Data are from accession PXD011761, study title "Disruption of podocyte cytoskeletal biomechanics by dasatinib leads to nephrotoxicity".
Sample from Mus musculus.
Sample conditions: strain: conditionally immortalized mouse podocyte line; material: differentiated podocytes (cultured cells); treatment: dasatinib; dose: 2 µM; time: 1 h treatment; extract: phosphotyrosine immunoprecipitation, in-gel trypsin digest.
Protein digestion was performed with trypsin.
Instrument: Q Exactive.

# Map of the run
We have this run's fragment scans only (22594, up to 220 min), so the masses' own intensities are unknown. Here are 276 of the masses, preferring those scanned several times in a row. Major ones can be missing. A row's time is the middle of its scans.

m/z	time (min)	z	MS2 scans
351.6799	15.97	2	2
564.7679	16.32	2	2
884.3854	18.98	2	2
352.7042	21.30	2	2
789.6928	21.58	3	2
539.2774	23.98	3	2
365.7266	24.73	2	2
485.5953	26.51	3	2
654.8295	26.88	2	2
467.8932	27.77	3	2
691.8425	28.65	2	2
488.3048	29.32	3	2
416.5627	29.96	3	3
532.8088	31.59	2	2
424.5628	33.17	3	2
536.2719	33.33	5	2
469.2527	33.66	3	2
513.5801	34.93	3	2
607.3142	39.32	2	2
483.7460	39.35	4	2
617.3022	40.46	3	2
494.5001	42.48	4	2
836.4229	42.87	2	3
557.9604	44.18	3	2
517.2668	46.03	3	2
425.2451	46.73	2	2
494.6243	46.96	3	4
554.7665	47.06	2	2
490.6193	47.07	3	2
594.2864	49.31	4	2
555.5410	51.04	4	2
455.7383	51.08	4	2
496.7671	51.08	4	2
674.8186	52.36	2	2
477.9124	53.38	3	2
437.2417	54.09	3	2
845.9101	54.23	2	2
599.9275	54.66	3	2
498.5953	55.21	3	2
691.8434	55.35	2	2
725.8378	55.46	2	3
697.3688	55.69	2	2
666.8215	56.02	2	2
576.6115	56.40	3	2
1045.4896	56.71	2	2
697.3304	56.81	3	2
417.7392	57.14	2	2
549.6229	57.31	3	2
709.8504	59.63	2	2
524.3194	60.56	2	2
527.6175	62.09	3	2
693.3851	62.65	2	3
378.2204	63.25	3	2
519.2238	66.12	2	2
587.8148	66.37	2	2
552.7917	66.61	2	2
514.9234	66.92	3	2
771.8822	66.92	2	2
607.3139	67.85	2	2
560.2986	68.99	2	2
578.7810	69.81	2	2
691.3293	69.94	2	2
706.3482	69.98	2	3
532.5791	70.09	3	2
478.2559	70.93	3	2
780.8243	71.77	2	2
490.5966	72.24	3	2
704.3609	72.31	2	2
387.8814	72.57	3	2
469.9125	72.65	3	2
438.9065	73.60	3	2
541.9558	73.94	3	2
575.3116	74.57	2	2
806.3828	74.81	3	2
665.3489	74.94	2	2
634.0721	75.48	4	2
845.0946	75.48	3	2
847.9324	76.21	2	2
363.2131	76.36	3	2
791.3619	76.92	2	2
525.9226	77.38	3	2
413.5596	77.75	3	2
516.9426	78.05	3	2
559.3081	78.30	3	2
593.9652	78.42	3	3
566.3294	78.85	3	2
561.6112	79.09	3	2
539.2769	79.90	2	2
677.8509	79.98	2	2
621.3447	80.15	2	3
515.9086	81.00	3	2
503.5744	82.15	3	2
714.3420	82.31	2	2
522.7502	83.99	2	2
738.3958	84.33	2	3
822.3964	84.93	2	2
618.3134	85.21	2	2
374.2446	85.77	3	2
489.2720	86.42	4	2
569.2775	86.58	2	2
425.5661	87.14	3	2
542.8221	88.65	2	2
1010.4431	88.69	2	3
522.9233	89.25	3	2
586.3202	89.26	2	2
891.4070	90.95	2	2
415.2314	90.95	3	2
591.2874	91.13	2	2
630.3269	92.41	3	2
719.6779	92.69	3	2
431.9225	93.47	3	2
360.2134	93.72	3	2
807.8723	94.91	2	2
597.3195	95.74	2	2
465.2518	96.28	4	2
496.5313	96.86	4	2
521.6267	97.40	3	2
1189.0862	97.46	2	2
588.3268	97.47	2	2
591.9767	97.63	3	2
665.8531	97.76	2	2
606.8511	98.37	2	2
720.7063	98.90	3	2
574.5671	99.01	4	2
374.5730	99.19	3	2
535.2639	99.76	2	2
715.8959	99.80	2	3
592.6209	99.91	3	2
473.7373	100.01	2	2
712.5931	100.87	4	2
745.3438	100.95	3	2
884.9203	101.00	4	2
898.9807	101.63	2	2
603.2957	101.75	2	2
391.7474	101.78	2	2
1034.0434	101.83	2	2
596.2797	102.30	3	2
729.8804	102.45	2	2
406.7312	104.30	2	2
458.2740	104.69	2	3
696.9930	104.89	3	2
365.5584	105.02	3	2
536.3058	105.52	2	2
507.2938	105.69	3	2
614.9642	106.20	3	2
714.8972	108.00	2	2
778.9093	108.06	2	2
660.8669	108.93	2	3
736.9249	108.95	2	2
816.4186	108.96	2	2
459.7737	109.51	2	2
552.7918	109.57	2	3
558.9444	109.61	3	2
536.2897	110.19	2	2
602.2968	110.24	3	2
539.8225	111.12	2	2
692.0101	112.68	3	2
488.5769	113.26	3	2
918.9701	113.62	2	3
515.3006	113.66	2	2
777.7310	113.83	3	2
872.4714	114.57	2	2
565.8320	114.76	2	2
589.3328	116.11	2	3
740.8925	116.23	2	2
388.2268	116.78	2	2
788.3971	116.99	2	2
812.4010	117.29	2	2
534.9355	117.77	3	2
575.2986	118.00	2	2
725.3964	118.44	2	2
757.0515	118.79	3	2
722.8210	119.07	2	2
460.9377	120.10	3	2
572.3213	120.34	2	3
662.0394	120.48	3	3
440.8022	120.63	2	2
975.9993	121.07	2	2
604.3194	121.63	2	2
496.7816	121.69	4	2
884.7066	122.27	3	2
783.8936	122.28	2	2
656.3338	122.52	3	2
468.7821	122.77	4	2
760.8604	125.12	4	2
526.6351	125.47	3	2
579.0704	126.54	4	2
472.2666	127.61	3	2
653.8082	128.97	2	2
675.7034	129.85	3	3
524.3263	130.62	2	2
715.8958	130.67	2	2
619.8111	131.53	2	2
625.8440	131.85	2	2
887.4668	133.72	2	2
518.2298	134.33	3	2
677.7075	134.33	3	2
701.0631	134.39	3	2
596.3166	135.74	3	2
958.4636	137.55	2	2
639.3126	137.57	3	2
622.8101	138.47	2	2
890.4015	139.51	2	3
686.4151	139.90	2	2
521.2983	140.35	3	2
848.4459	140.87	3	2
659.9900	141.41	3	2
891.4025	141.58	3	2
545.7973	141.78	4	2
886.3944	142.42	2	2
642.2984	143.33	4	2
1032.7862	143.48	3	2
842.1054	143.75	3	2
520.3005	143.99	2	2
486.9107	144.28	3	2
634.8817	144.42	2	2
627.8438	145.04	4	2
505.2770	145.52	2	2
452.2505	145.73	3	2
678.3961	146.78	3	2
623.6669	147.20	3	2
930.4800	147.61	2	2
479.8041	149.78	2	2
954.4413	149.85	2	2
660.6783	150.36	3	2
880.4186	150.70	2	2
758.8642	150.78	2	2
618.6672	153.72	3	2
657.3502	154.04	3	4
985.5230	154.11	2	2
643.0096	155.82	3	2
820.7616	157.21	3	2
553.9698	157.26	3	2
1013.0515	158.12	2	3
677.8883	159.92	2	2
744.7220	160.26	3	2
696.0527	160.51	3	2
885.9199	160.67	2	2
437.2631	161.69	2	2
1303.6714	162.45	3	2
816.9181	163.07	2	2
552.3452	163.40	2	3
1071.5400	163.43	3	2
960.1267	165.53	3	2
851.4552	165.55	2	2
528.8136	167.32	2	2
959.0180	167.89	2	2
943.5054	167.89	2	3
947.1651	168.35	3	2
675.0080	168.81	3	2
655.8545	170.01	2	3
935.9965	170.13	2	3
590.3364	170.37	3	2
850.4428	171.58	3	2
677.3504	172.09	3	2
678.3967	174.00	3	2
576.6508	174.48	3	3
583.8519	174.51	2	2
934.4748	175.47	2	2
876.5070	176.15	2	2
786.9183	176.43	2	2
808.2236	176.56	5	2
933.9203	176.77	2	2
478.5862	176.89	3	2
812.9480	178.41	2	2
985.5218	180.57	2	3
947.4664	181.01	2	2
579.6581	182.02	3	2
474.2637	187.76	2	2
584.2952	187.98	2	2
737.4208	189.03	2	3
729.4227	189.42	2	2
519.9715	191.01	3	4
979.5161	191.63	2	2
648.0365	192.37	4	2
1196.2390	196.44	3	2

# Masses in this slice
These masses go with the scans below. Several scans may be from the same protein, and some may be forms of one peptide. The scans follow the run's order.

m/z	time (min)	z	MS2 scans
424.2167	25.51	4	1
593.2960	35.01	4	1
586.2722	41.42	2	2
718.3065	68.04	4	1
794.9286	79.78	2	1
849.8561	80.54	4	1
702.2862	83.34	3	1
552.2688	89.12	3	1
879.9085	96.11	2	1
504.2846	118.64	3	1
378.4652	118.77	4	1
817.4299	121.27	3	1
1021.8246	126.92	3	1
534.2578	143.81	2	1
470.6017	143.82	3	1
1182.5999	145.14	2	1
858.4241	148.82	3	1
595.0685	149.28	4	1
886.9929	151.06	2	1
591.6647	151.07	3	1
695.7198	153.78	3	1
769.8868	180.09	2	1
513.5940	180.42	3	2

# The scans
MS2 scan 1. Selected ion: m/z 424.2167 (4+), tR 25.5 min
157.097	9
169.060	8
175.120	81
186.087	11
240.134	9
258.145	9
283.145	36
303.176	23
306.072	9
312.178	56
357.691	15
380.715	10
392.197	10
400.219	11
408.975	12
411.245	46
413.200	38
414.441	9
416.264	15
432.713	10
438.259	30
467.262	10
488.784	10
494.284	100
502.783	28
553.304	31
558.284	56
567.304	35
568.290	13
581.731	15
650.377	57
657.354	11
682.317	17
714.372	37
Peak assignments: y1 at 175.120, y2 at 312.178, y3 at 411.245, y4 at 558.284, y5 at 657.354, y6 at 714.372, y6++ at 357.691, b5 at 682.317, y4-CH4SO at 494.284, y6-CH4SO at 650.377, y7-NH3++ at 413.200, a2 at 283.145, GV internal at 157.097, GQ internal at 186.087, KE-H2O internal at 240.134, KE internal at 258.145
Rank 1: FYKENLGQGVM(ox)VHR
Confidence: very high
Protein: Epoxide hydrolase 1 (Ephx1, Q9D379)

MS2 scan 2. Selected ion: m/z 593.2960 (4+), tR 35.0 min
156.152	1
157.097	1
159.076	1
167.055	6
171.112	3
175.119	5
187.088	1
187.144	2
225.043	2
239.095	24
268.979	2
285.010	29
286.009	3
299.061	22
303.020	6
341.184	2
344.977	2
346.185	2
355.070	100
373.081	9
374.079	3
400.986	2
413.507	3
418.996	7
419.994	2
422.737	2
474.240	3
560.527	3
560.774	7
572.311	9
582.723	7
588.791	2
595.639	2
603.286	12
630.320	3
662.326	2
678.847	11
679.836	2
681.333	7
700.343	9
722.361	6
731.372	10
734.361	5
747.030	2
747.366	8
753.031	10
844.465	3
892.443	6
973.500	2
Peak assignments: y1 at 175.119, y3 at 346.185, y4 at 474.240, y5 at 603.286, y6 at 731.372, y7 at 844.465, y7++ at 422.737, y8 at 973.500, y11++ at 630.320, y12++ at 678.847, y13++ at 722.361, y16++ at 892.443, y19+++ at 662.326, y20+++ at 681.333, y21+++ at 700.343, y23+++ at 753.031, b2 at 171.112, precursor-H2O++++ at 588.791, PDK internal at 341.184
Rank 1: LGTGGGGSPDKSPSAQELKEQGNR
Confidence: very high
Protein: E3 ubiquitin-protein ligase CHIP (Stub1, Q9WUD1)

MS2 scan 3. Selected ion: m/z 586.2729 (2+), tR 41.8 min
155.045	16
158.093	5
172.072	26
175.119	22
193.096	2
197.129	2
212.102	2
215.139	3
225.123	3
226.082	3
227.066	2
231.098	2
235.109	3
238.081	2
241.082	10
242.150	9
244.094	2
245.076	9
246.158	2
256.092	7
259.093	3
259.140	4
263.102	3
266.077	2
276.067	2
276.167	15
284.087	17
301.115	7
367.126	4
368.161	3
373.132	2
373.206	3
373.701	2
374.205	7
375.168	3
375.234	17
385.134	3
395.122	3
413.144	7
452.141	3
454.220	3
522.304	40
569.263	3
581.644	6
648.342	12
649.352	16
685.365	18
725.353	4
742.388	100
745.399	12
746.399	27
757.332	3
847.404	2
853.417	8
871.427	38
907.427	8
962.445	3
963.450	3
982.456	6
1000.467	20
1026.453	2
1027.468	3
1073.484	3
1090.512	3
Peak assignments: y1 at 175.119, y2 at 276.167, y3 at 375.234, y4 at 522.304, y5 at 685.365, y6 at 742.388, y7 at 871.427, y8 at 1000.467, b2 at 172.072, b3 at 301.115, y1-NH3 at 158.093, y2-NH3 at 259.140, y7-H2O at 853.417, y8-H2O at 982.456, b2-NH3 at 155.045, b3-NH3 at 284.087, NE-H2O internal at 226.082, EE-CO internal at 231.098, EE-H2O internal at 241.082, NE internal at 244.094, EE internal at 259.093, GYF internal at 368.161
Rank 1: GNEEGYFVTR
Confidence: very high
Protein: Fibulin-2 (Fbln2, P37889)

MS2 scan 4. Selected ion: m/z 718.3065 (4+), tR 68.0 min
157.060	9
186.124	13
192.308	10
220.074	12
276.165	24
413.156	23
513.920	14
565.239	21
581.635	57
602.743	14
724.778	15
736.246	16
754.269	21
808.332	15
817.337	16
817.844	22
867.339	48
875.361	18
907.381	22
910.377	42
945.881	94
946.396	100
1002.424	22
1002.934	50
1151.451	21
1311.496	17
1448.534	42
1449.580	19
Peak assignments: y2 at 276.165, y4 at 565.239, y6 at 808.332, y7 at 907.381, y9 at 1151.451, y10 at 1311.496, y11 at 1448.534, y11++ at 724.778, y13++ at 817.337, y15++ at 910.377, y16++ at 945.881, y17++ at 1002.424, b7 at 754.269, b8 at 867.339, b7-H2O at 736.246, a2 at 220.074, GK internal at 186.124, y13++ M+1 at 817.844, y17++ M+1 at 1002.934
Rank 1: C(cam)SC(cam)AAGFLLAADGKHC(cam)EDVNEC(cam)ETR
Confidence: very high
Protein: Fibulin-2 (Fbln2, P37889)

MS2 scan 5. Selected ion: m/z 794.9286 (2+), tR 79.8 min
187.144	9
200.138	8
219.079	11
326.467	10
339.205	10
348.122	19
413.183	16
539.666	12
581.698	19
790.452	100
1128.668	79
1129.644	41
Peak assignments: y7 at 790.452, y10 at 1128.668, b2 at 219.079, b3 at 348.122, PLQ internal at 339.205
Rank 1: AM(ox)EIPLQPPPPVQR
Confidence: high
Protein: Golgi reassembly-stacking protein 1 (Gorasp1, Q91X51)

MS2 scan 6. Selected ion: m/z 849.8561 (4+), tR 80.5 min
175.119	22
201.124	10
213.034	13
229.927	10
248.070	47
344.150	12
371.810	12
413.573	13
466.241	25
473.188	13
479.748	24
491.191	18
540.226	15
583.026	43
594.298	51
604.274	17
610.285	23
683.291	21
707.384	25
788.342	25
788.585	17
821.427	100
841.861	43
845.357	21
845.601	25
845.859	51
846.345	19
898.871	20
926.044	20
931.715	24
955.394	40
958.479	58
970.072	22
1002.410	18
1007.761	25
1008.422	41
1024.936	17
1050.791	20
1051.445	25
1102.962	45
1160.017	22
Peak assignments: y1 at 175.119, y4 at 466.241, y5 at 594.298, y6 at 707.384, y7 at 821.427, y8 at 958.479, y8++ at 479.748, y10++ at 610.285, y16++ at 955.394, y19++ at 1102.962, y24+++ at 931.715, y26+++ at 1007.761, b2 at 248.070, b4 at 491.191, b5 at 604.274, precursor-H2O++++ at 845.357, precursor-NH3++++ at 845.601, DLDE internal at 473.188, precursor-NH3++++ M+1 at 845.859
Rank 1: SC(cam)KDLDEC(cam)ALGTHNC(cam)SEAETC(cam)HNIQGSFR
Confidence: high
Protein: Fibulin-2 (Fbln2, P37889)

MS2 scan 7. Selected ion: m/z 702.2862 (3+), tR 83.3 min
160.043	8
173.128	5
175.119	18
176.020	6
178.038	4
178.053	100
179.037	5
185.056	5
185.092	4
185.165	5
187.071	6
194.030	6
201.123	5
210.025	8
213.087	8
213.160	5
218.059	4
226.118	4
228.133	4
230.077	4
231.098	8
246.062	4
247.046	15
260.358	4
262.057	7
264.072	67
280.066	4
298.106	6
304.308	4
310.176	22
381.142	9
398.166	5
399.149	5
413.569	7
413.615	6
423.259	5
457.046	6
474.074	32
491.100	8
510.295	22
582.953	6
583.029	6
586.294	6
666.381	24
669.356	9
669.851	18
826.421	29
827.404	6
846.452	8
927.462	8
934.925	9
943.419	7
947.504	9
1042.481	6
Peak assignments: y2 at 310.176, y3 at 423.259, y4 at 510.295, y6 at 666.381, y7 at 826.421, y8 at 927.462, y9 at 1042.481, b2 at 187.071, b3-H2O at 298.106, b4-H2O at 399.149
Rank 1: EGETC(cam)GAEDNDTC(cam)GVSLYK
Confidence: high
Protein: Fibulin-2 (Fbln2, P37889)

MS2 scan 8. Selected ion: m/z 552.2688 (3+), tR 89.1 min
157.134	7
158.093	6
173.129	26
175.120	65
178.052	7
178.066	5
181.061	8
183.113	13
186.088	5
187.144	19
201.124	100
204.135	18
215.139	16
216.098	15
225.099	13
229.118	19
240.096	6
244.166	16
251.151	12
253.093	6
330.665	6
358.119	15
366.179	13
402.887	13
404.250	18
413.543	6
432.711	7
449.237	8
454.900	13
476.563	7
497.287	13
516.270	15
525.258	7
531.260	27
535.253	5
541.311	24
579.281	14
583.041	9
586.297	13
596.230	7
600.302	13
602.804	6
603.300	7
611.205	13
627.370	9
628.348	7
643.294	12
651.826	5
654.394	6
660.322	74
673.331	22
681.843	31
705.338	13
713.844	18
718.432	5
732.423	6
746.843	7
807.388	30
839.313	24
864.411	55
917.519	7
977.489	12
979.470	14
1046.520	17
Peak assignments: y1 at 175.120, y5 at 660.322, y5++ at 330.665, b7 at 864.411, b7++ at 432.711, y1-NH3 at 158.093, y5-NH3 at 643.294
Rank 1: KLAM(ox)QEFMEINER
Confidence: high
Protein: Serine/threonine-protein kinase MRCK alpha (Cdc42bpa, Q3UU96)

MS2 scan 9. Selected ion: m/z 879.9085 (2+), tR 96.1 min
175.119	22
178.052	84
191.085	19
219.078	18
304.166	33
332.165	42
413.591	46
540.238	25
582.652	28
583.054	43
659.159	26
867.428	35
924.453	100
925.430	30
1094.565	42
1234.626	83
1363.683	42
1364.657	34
Peak assignments: y1 at 175.119, y8 at 867.428, y9 at 924.453, y11 at 1094.565, b2 at 219.078, b3 at 332.165, a2 at 191.085, a3 at 304.166
Rank 1: M(ox)ALEGM(ox)GIGSGQLGYSR
Confidence: high
Protein: Epsin-3 (Epn3, Q91W69)

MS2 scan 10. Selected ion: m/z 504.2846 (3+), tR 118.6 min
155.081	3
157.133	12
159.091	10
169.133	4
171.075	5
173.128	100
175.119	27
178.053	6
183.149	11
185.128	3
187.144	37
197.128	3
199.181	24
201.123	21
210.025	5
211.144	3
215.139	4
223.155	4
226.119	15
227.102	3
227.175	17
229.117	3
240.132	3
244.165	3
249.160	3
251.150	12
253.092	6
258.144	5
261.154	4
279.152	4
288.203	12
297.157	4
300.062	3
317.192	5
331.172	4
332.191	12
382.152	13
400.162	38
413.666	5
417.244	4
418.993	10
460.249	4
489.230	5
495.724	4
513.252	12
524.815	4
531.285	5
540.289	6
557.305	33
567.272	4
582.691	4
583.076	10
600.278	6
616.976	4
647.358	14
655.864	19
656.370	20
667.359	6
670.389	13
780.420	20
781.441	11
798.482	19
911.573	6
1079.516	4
Peak assignments: y2 at 261.154, y3 at 332.191, y4 at 460.249, y5 at 557.305, y5++ at 279.152, y6 at 670.389, y7 at 798.482, y8 at 911.573, y9++ at 524.815, y11++ at 655.864, b2 at 201.123, b5 at 600.278, y11-NH3++ at 647.358, a2 at 173.128, PQA internal at 297.157, FDH internal at 400.162, y11++ M+1 at 656.370
Rank 1: SIFDHIKLPQANK
Confidence: very high
Protein: Bcl-2-associated transcription factor 1 (Bclaf1, Q8K019)

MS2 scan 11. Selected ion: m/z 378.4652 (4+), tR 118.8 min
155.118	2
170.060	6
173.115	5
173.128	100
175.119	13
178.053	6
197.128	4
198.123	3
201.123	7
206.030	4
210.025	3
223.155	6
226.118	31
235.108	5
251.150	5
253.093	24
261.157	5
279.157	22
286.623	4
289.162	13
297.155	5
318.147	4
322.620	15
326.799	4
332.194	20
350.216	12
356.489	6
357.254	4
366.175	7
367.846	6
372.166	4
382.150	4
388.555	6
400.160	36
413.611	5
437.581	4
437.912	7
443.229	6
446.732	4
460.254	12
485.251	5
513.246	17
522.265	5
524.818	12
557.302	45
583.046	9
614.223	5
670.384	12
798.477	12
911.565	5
The same neutral mass as scan 10, at another charge and at about the same time. Recurring here: scan 10's y3, y4, y5, y5++, y6, y7, y8 and y9++.
Peak assignments: y2 at 261.157, y3 at 332.194, y4 at 460.254, y5 at 557.302, y5++ at 279.157, y6 at 670.384, y7 at 798.477, y8 at 911.565, y9++ at 524.818, y9+++ at 350.216, y10+++ at 388.555, y11+++ at 437.581, b2 at 201.123, y4-NH3 at 443.229, a2 at 173.128, PQ-CO internal at 198.123, HI-CO internal at 223.155, PQ internal at 226.118, HI internal at 251.150, DH internal at 253.093, PQA internal at 297.155, DHI internal at 366.175, FDH internal at 400.160, IFDH internal at 513.246
Rank 1: SIFDHIKLPQANK
Confidence: very high
Protein: Bcl-2-associated transcription factor 1 (Bclaf1, Q8K019)

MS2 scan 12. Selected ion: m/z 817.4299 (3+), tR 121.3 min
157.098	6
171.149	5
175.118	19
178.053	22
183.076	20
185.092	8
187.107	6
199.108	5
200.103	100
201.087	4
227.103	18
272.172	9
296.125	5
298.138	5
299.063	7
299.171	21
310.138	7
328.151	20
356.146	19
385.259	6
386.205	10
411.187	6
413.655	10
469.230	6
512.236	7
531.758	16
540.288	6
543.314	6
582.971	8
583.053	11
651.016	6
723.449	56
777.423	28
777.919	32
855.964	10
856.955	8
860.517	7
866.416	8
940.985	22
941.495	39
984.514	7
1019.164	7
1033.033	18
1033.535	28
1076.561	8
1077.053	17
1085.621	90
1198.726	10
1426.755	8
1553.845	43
Peak assignments: y1 at 175.118, y2 at 272.172, y3 at 385.259, y6 at 723.449, y7 at 860.517, y9 at 1085.621, y9++ at 543.314, y10 at 1198.726, y13 at 1553.845, y13++ at 777.423, y16++ at 940.985, y17++ at 984.514, y18++ at 1033.033, y19++ at 1076.561, b2 at 200.103, b3 at 299.171, b4 at 386.205, b2-NH3 at 183.076, SP-CO internal at 157.098, SP internal at 185.092, VS internal at 187.107, TP internal at 199.108, PE internal at 227.103, PET-H2O internal at 310.138, PET internal at 328.151, PEE internal at 356.146, PSPE internal at 411.187, PEEI internal at 469.230, PSPET internal at 512.236, y13++ M+1 at 777.919, y16++ M+1 at 941.495, y18++ M+1 at 1033.535, y19++ M+1 at 1077.053
Rank 1: AQVSPSPETPEEIPQHPQLLPR
Confidence: very high
Protein: Fibulin-2 (Fbln2, P37889)

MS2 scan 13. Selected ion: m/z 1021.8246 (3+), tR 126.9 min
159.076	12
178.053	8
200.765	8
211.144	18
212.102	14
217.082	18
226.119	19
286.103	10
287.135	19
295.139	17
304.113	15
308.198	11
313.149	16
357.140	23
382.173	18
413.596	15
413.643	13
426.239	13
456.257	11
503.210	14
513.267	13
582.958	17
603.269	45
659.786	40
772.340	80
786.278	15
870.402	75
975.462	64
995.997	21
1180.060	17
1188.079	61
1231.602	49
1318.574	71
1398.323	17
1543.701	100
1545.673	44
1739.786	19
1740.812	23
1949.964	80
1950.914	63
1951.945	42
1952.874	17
Peak assignments: y5 at 603.269, y11 at 1318.574, y11++ at 659.786, y13 at 1543.701, y13++ at 772.340, y15 at 1739.786, y15++ at 870.402, y17 at 1949.964, y17++ at 975.462, y21++ at 1188.079, y22++ at 1231.602, b2 at 217.082, b3 at 304.113, b5 at 503.210, b3-H2O at 286.103, b4-H2O at 357.140, SA internal at 159.076, IP internal at 211.144, PN internal at 212.102, PQ internal at 226.119, SAQ internal at 287.135, PNT-H2O internal at 295.139, PLP internal at 308.198, PNT internal at 313.149
Rank 1: SESAQVSPNTIPLPVPQPNTC(cam)KDNGPC(cam)R
Confidence: high
Protein: Fibulin-2 (Fbln2, P37889)

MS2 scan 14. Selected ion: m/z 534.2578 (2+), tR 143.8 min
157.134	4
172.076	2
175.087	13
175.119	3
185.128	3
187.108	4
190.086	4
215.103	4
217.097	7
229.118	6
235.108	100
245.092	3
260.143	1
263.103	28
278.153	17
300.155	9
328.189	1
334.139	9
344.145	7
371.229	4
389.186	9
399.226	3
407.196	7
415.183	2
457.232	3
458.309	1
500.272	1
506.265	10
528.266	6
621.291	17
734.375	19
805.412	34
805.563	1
Peak assignments: y2 at 278.153, y3 at 407.196, y4 at 506.265, y5 at 621.291, y6 at 734.375, y7 at 805.412, b2 at 263.103, b3 at 334.139, y2-H2O at 260.143, y3-H2O at 389.186, b2-H2O at 245.092, a2 at 235.108, AL-CO internal at 157.134, AL internal at 185.128, DV-CO internal at 187.108, DV internal at 215.103, LD internal at 229.118, ALD internal at 300.155, LDV internal at 328.189, DVE internal at 344.145, ALDV internal at 399.226, LDVE internal at 457.232
Rank 1: DFALDVEMK
Confidence: very high
Protein: Fibulin-2 (Fbln2, P37889)

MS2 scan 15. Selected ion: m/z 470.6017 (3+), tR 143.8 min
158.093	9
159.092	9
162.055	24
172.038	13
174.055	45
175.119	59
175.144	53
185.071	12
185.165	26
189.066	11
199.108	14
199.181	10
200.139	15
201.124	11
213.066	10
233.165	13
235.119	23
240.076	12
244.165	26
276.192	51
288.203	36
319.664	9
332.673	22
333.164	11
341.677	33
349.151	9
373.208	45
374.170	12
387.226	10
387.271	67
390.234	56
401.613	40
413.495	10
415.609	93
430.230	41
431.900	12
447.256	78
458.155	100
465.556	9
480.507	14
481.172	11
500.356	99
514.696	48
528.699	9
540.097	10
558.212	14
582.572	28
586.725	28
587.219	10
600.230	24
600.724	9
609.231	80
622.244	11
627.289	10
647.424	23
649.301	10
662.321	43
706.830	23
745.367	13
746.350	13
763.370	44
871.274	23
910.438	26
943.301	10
Peak assignments: y1 at 175.119, y2 at 288.203, y3 at 387.271, y4 at 500.356, y5 at 647.424, b5 at 662.321, b6 at 763.370, b7 at 910.438, y1-NH3 at 158.093, b6-H2O at 745.367, b6-NH3 at 746.350, a2 at 200.139
Rank 1: NIRYDTFLVIR
Confidence: very high
Protein: VIP36-like protein (Lman2l, P59481)

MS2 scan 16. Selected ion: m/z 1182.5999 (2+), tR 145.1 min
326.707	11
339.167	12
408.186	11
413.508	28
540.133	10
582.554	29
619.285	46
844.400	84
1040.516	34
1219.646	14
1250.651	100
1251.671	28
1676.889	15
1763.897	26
Peak assignments: y3 at 408.186, y5 at 619.285, y7 at 844.400, y9 at 1040.516, y11 at 1250.651
Rank 1: SESAQVSPNTIPLPVPQPNTC(cam)K
Confidence: low
Protein: Fibulin-2 (Fbln2, P37889), if the peptide is right

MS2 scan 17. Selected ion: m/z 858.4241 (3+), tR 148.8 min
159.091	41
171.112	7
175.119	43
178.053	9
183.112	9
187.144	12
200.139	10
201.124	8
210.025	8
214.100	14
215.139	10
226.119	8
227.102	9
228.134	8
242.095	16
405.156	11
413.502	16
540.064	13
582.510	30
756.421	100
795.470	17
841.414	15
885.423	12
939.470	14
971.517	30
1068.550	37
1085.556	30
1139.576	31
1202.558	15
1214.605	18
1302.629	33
Peak assignments: y1 at 175.119, y6 at 756.421, y8 at 971.517, y9 at 1085.556, b2 at 171.112, b11 at 1139.576, b12 at 1302.629, y9-NH3 at 1068.550, VT-H2O internal at 183.112, VT internal at 201.124, QP internal at 226.119, PE internal at 227.102, immonium W at 159.091
Rank 1: AVTELGRPDAEYWNSQPEILER
Confidence: high
Protein: H-2 class II histocompatibility antigen, A-D beta chain (H2-Ab1, P01921)

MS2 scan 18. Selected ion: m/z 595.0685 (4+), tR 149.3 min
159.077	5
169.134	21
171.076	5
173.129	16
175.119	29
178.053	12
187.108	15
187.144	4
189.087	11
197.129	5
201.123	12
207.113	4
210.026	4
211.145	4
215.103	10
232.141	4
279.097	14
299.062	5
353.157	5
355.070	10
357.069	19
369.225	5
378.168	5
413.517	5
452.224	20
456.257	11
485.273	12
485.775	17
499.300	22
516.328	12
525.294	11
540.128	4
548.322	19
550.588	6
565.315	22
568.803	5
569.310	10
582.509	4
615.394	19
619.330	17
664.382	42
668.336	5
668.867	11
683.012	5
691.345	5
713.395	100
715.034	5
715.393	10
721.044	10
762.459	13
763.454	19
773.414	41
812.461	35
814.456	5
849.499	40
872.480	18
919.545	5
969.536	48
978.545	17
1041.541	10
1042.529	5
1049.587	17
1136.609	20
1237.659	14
Peak assignments: y1 at 175.119, y4 at 516.328, y5 at 615.394, y6 at 762.459, y7 at 849.499, y8 at 978.545, y9 at 1049.587, y9++ at 525.294, y10 at 1136.609, y10++ at 568.803, y11 at 1237.659, y11++ at 619.330, y12++ at 668.867, b2 at 159.077, b4 at 353.157, b5 at 452.224, b6 at 565.315, b7 at 664.382, b8 at 763.454, b10 at 1041.541, y4-NH3 at 499.300, VYD internal at 378.168
Rank 1: GTHGVIVVYDVTSAESFVNVKR
Confidence: very high
Protein: Ras-related protein Rab-35 (Rab35, Q6PHN9)

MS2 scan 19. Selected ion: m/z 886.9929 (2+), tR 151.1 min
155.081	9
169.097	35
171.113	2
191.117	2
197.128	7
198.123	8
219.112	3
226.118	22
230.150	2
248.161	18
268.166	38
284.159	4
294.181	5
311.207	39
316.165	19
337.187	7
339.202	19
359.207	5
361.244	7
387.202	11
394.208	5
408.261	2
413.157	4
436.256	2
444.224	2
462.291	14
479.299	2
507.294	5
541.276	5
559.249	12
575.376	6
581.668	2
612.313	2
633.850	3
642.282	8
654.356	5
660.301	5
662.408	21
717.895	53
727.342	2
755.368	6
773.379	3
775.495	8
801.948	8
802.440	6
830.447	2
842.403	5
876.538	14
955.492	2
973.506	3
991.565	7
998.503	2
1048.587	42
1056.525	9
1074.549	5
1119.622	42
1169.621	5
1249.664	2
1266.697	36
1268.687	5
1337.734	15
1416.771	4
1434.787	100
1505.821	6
Peak assignments: y2 at 248.161, y3 at 361.244, y4 at 462.291, y5 at 575.376, y6 at 662.408, y7 at 775.495, y8 at 876.538, y9 at 991.565, y10 at 1048.587, y11 at 1119.622, y12 at 1266.697, y12++ at 633.850, y13 at 1337.734, y14 at 1434.787, y14++ at 717.895, y15 at 1505.821, y16++ at 801.948, y17++ at 830.447, b2 at 171.113, b3 at 268.166, b4 at 339.202, b5 at 436.256, b6 at 507.294, b7 at 654.356, b11 at 998.503, y2-H2O at 230.150, y12-NH3 at 1249.664, y14-H2O at 1416.771, a4 at 311.207, a5 at 408.261, a6 at 479.299, GP internal at 155.081, PA internal at 169.097, AF-CO internal at 191.117, AF internal at 219.112, GPA internal at 226.118, PAF internal at 316.165, PAPA internal at 337.187, APAF internal at 387.202, PAFAG internal at 444.224, PAFAGD internal at 559.249
Rank 1: IGPAPAFAGDTISLTITK
Confidence: very high
Protein: Fibulin-2 (Fbln2, P37889)

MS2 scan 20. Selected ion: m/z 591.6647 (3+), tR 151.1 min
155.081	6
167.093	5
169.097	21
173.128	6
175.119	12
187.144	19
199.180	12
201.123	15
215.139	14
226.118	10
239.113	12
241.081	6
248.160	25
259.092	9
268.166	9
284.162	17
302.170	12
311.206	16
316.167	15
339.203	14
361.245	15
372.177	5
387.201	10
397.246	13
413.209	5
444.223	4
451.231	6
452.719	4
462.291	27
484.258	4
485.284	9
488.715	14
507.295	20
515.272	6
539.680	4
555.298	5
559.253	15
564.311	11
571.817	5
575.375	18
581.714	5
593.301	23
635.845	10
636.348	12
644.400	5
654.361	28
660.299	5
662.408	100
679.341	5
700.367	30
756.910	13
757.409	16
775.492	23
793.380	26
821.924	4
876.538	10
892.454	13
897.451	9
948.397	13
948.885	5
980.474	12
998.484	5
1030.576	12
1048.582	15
Same neutral mass as scan 19, in a different charge state and at about the same time. Shared peaks include that scan's y2, y3, y4, y5, y6, y7, y8 and y10.
Peak assignments: y2 at 248.160, y3 at 361.245, y4 at 462.291, y5 at 575.375, y6 at 662.408, y7 at 775.492, y8 at 876.538, y10 at 1048.582, b3 at 268.166, b4 at 339.203, b6 at 507.295, b7 at 654.361, b10 at 897.451, b11 at 998.484, y6-H2O at 644.400, y10-H2O at 1030.576, b7-H2O at 636.348, b11-H2O at 980.474, a4 at 311.206, GP internal at 155.081, PA internal at 169.097, IS-CO internal at 173.128, TI-CO internal at 187.144, IS internal at 201.123, TI internal at 215.139, GPA internal at 226.118, TIS-H2O internal at 284.162, TIS internal at 302.170, PAF internal at 316.167, APAF internal at 387.201, PAFAG internal at 444.223, PAPAF internal at 484.258, PAFAGD internal at 559.253
Rank 1: IGPAPAFAGDTISLTITK
Confidence: very high
Protein: Fibulin-2 (Fbln2, P37889)

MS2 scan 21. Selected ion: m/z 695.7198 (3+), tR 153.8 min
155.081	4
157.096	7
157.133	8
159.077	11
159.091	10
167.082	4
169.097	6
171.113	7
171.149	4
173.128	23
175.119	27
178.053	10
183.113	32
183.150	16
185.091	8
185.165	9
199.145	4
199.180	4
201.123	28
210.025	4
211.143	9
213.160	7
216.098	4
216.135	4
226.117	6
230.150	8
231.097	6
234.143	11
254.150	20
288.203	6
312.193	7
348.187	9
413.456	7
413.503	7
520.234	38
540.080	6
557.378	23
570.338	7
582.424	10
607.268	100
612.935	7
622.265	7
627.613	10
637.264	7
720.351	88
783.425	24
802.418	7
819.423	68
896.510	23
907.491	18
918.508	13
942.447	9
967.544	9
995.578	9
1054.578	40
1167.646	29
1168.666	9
Peak assignments: y2 at 234.143, y3 at 348.187, y5 at 520.234, y6 at 607.268, y7 at 720.351, y8 at 819.423, y15++ at 802.418, y17++ at 907.491, b2 at 201.123, b10 at 1054.578, b11 at 1167.646, y2-H2O at 216.135, b2-H2O at 183.113, b3-H2O at 254.150, a2 at 173.128, SA internal at 159.077, AP internal at 169.097, VV-CO internal at 171.149, PL-CO internal at 183.150, IV-CO internal at 185.165, VV internal at 199.145, PL internal at 211.143, IV internal at 213.160, TK internal at 230.150, PLT internal at 312.193
Rank 1: ISAPLTKVDEIVVLSGDNSK
Confidence: very high
Protein: Flotillin-2 (Flot2, Q60634)

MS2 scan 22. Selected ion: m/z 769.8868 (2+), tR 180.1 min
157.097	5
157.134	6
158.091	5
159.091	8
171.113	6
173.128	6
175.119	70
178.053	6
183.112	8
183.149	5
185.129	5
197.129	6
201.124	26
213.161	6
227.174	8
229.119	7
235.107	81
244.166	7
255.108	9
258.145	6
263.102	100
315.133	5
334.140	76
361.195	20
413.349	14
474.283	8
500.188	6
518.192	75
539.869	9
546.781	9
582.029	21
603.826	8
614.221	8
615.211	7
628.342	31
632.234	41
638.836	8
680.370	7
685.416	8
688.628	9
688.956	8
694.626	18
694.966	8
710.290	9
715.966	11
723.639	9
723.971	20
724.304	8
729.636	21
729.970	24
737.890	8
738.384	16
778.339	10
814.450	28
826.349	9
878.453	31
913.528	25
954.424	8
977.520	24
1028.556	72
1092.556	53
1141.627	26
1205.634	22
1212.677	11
Compared with scan 14, the neutral mass is about 471.26 Da heavier. Recurring here: that scan's b2 and b3. Moved by the same mass: scan 14's y3 to 878.453 (y6 here), y4 to 977.520 (y7 here), y5 to 1092.556 (y8 here), y6 to 1205.634 (y9 here).
Peak assignments: y1 at 175.119, y2 at 361.195, y3 at 474.283, y6 at 878.453, y7 at 977.520, y8 at 1092.556, y8++ at 546.781, y9 at 1205.634, y10++ at 638.836, b2 at 263.102, b3 at 334.140, y1-NH3 at 158.091, y5-CH4SO at 685.416, y7-CH4SO at 913.528, y8-CH4SO at 1028.556, y10-CH4SO at 1212.677, a2 at 235.107, precursor-CH4SO++ at 737.890, AL-CO internal at 157.134, AL internal at 185.129, LD-CO internal at 201.124, LD internal at 229.119, immonium W at 159.091
Rank 1: DFALDVEM(ox)KLWR
Confidence: very high
Protein: Fibulin-2 (Fbln2, P37889)

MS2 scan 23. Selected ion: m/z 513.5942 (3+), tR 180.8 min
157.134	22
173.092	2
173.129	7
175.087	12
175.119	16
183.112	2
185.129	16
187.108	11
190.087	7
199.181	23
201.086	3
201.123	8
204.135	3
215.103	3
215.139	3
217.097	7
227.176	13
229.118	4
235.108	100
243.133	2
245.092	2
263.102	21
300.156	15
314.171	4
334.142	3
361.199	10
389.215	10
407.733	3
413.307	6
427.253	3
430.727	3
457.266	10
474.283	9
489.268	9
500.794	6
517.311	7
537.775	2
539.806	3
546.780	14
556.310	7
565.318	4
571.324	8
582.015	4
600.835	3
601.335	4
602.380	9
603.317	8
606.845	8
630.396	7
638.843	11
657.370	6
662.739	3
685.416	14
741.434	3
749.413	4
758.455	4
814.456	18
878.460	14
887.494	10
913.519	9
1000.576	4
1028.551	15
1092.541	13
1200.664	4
The same neutral mass as scan 22, at another charge. Shared peaks include that scan's b3, y1, y2, y3, y6, y8, y8++ and y10++.
Peak assignments: y1 at 175.119, y2 at 361.199, y3 at 474.283, y4 at 602.380, y5 at 749.413, y6 at 878.460, y7++ at 489.268, y8 at 1092.541, y8++ at 546.780, y9++ at 603.317, y10++ at 638.843, b2 at 263.102, b3 at 334.142, y5-CH4SO at 685.416, y6-CH4SO at 814.456, y6-H2O++ at 430.727, y7-CH4SO++ at 457.266, y8-CH4SO at 1028.551, y8-H2O++ at 537.775, y9-CH4SO++ at 571.324, y10-CH4SO++ at 606.845, b2-H2O at 245.092, a2 at 235.108, AL-CO internal at 157.134, AL internal at 185.129, DV-CO internal at 187.108, LD-CO internal at 201.123, DV internal at 215.103, LD internal at 229.118, ALD internal at 300.156
Rank 1: DFALDVEM(ox)KLWR
Confidence: very high
Protein: Fibulin-2 (Fbln2, P37889)
Looks chimeric with: ILLAELEQLKGQGK (3+, m/z 513.98): y2 at 204.135, b2 at 227.176, y4 at 389.215, y5 at 517.311, y6 at 630.396, y7 at 758.455, y8 at 887.494, y9 at 1000.576, y11 at 1200.664

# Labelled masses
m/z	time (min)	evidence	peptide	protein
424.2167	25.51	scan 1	FYKENLGQGVM(ox)VHR	Ephx1
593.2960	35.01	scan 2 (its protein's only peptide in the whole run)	LGTGGGGSPDKSPSAQELKEQGNR	Stub1 (rests on one peptide)
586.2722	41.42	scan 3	GNEEGYFVTR	Fbln2
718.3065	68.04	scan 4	C(cam)SC(cam)AAGFLLAADGKHC(cam)EDVNEC(cam)ETR	Fbln2
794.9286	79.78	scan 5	AM(ox)EIPLQPPPPVQR	Gorasp1
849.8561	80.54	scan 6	SC(cam)KDLDEC(cam)ALGTHNC(cam)SEAETC(cam)HNIQGSFR	Fbln2
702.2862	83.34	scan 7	EGETC(cam)GAEDNDTC(cam)GVSLYK	Fbln2
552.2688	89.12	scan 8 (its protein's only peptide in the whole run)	KLAM(ox)QEFMEINER	Cdc42bpa (rests on one peptide)
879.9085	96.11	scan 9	M(ox)ALEGM(ox)GIGSGQLGYSR	Epn3
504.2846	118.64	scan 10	SIFDHIKLPQANK	Bclaf1
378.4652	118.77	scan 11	SIFDHIKLPQANK	Bclaf1
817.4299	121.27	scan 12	AQVSPSPETPEEIPQHPQLLPR	Fbln2
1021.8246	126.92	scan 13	SESAQVSPNTIPLPVPQPNTC(cam)KDNGPC(cam)R	Fbln2
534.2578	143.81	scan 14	DFALDVEMK	Fbln2
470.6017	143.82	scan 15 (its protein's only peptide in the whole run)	NIRYDTFLVIR	Lman2l (rests on one peptide)
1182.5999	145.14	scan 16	SESAQVSPNTIPLPVPQPNTC(cam)K (uncertain)	Fbln2, if the peptide is right
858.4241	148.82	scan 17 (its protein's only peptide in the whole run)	AVTELGRPDAEYWNSQPEILER	H2-Ab1 (rests on one peptide)
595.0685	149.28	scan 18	GTHGVIVVYDVTSAESFVNVKR	Rab35
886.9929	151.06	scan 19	IGPAPAFAGDTISLTITK	Fbln2
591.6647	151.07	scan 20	IGPAPAFAGDTISLTITK	Fbln2
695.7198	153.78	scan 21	ISAPLTKVDEIVVLSGDNSK	Flot2
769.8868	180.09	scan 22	DFALDVEM(ox)KLWR	Fbln2
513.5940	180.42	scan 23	DFALDVEM(ox)KLWR	Fbln2

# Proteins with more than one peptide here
- Scans 3, 4, 6, 7, 12, 13, 14, 19, 20, 22 and 23: 9 peptides of Fibulin-2 (Fbln2, P37889). These scans cover residues 383-404, 488-506, 653-680, 963-987, 1059-1087, 1143-1170 and 1190-1201 of its 1221 residues. Scan 16 may belong here too.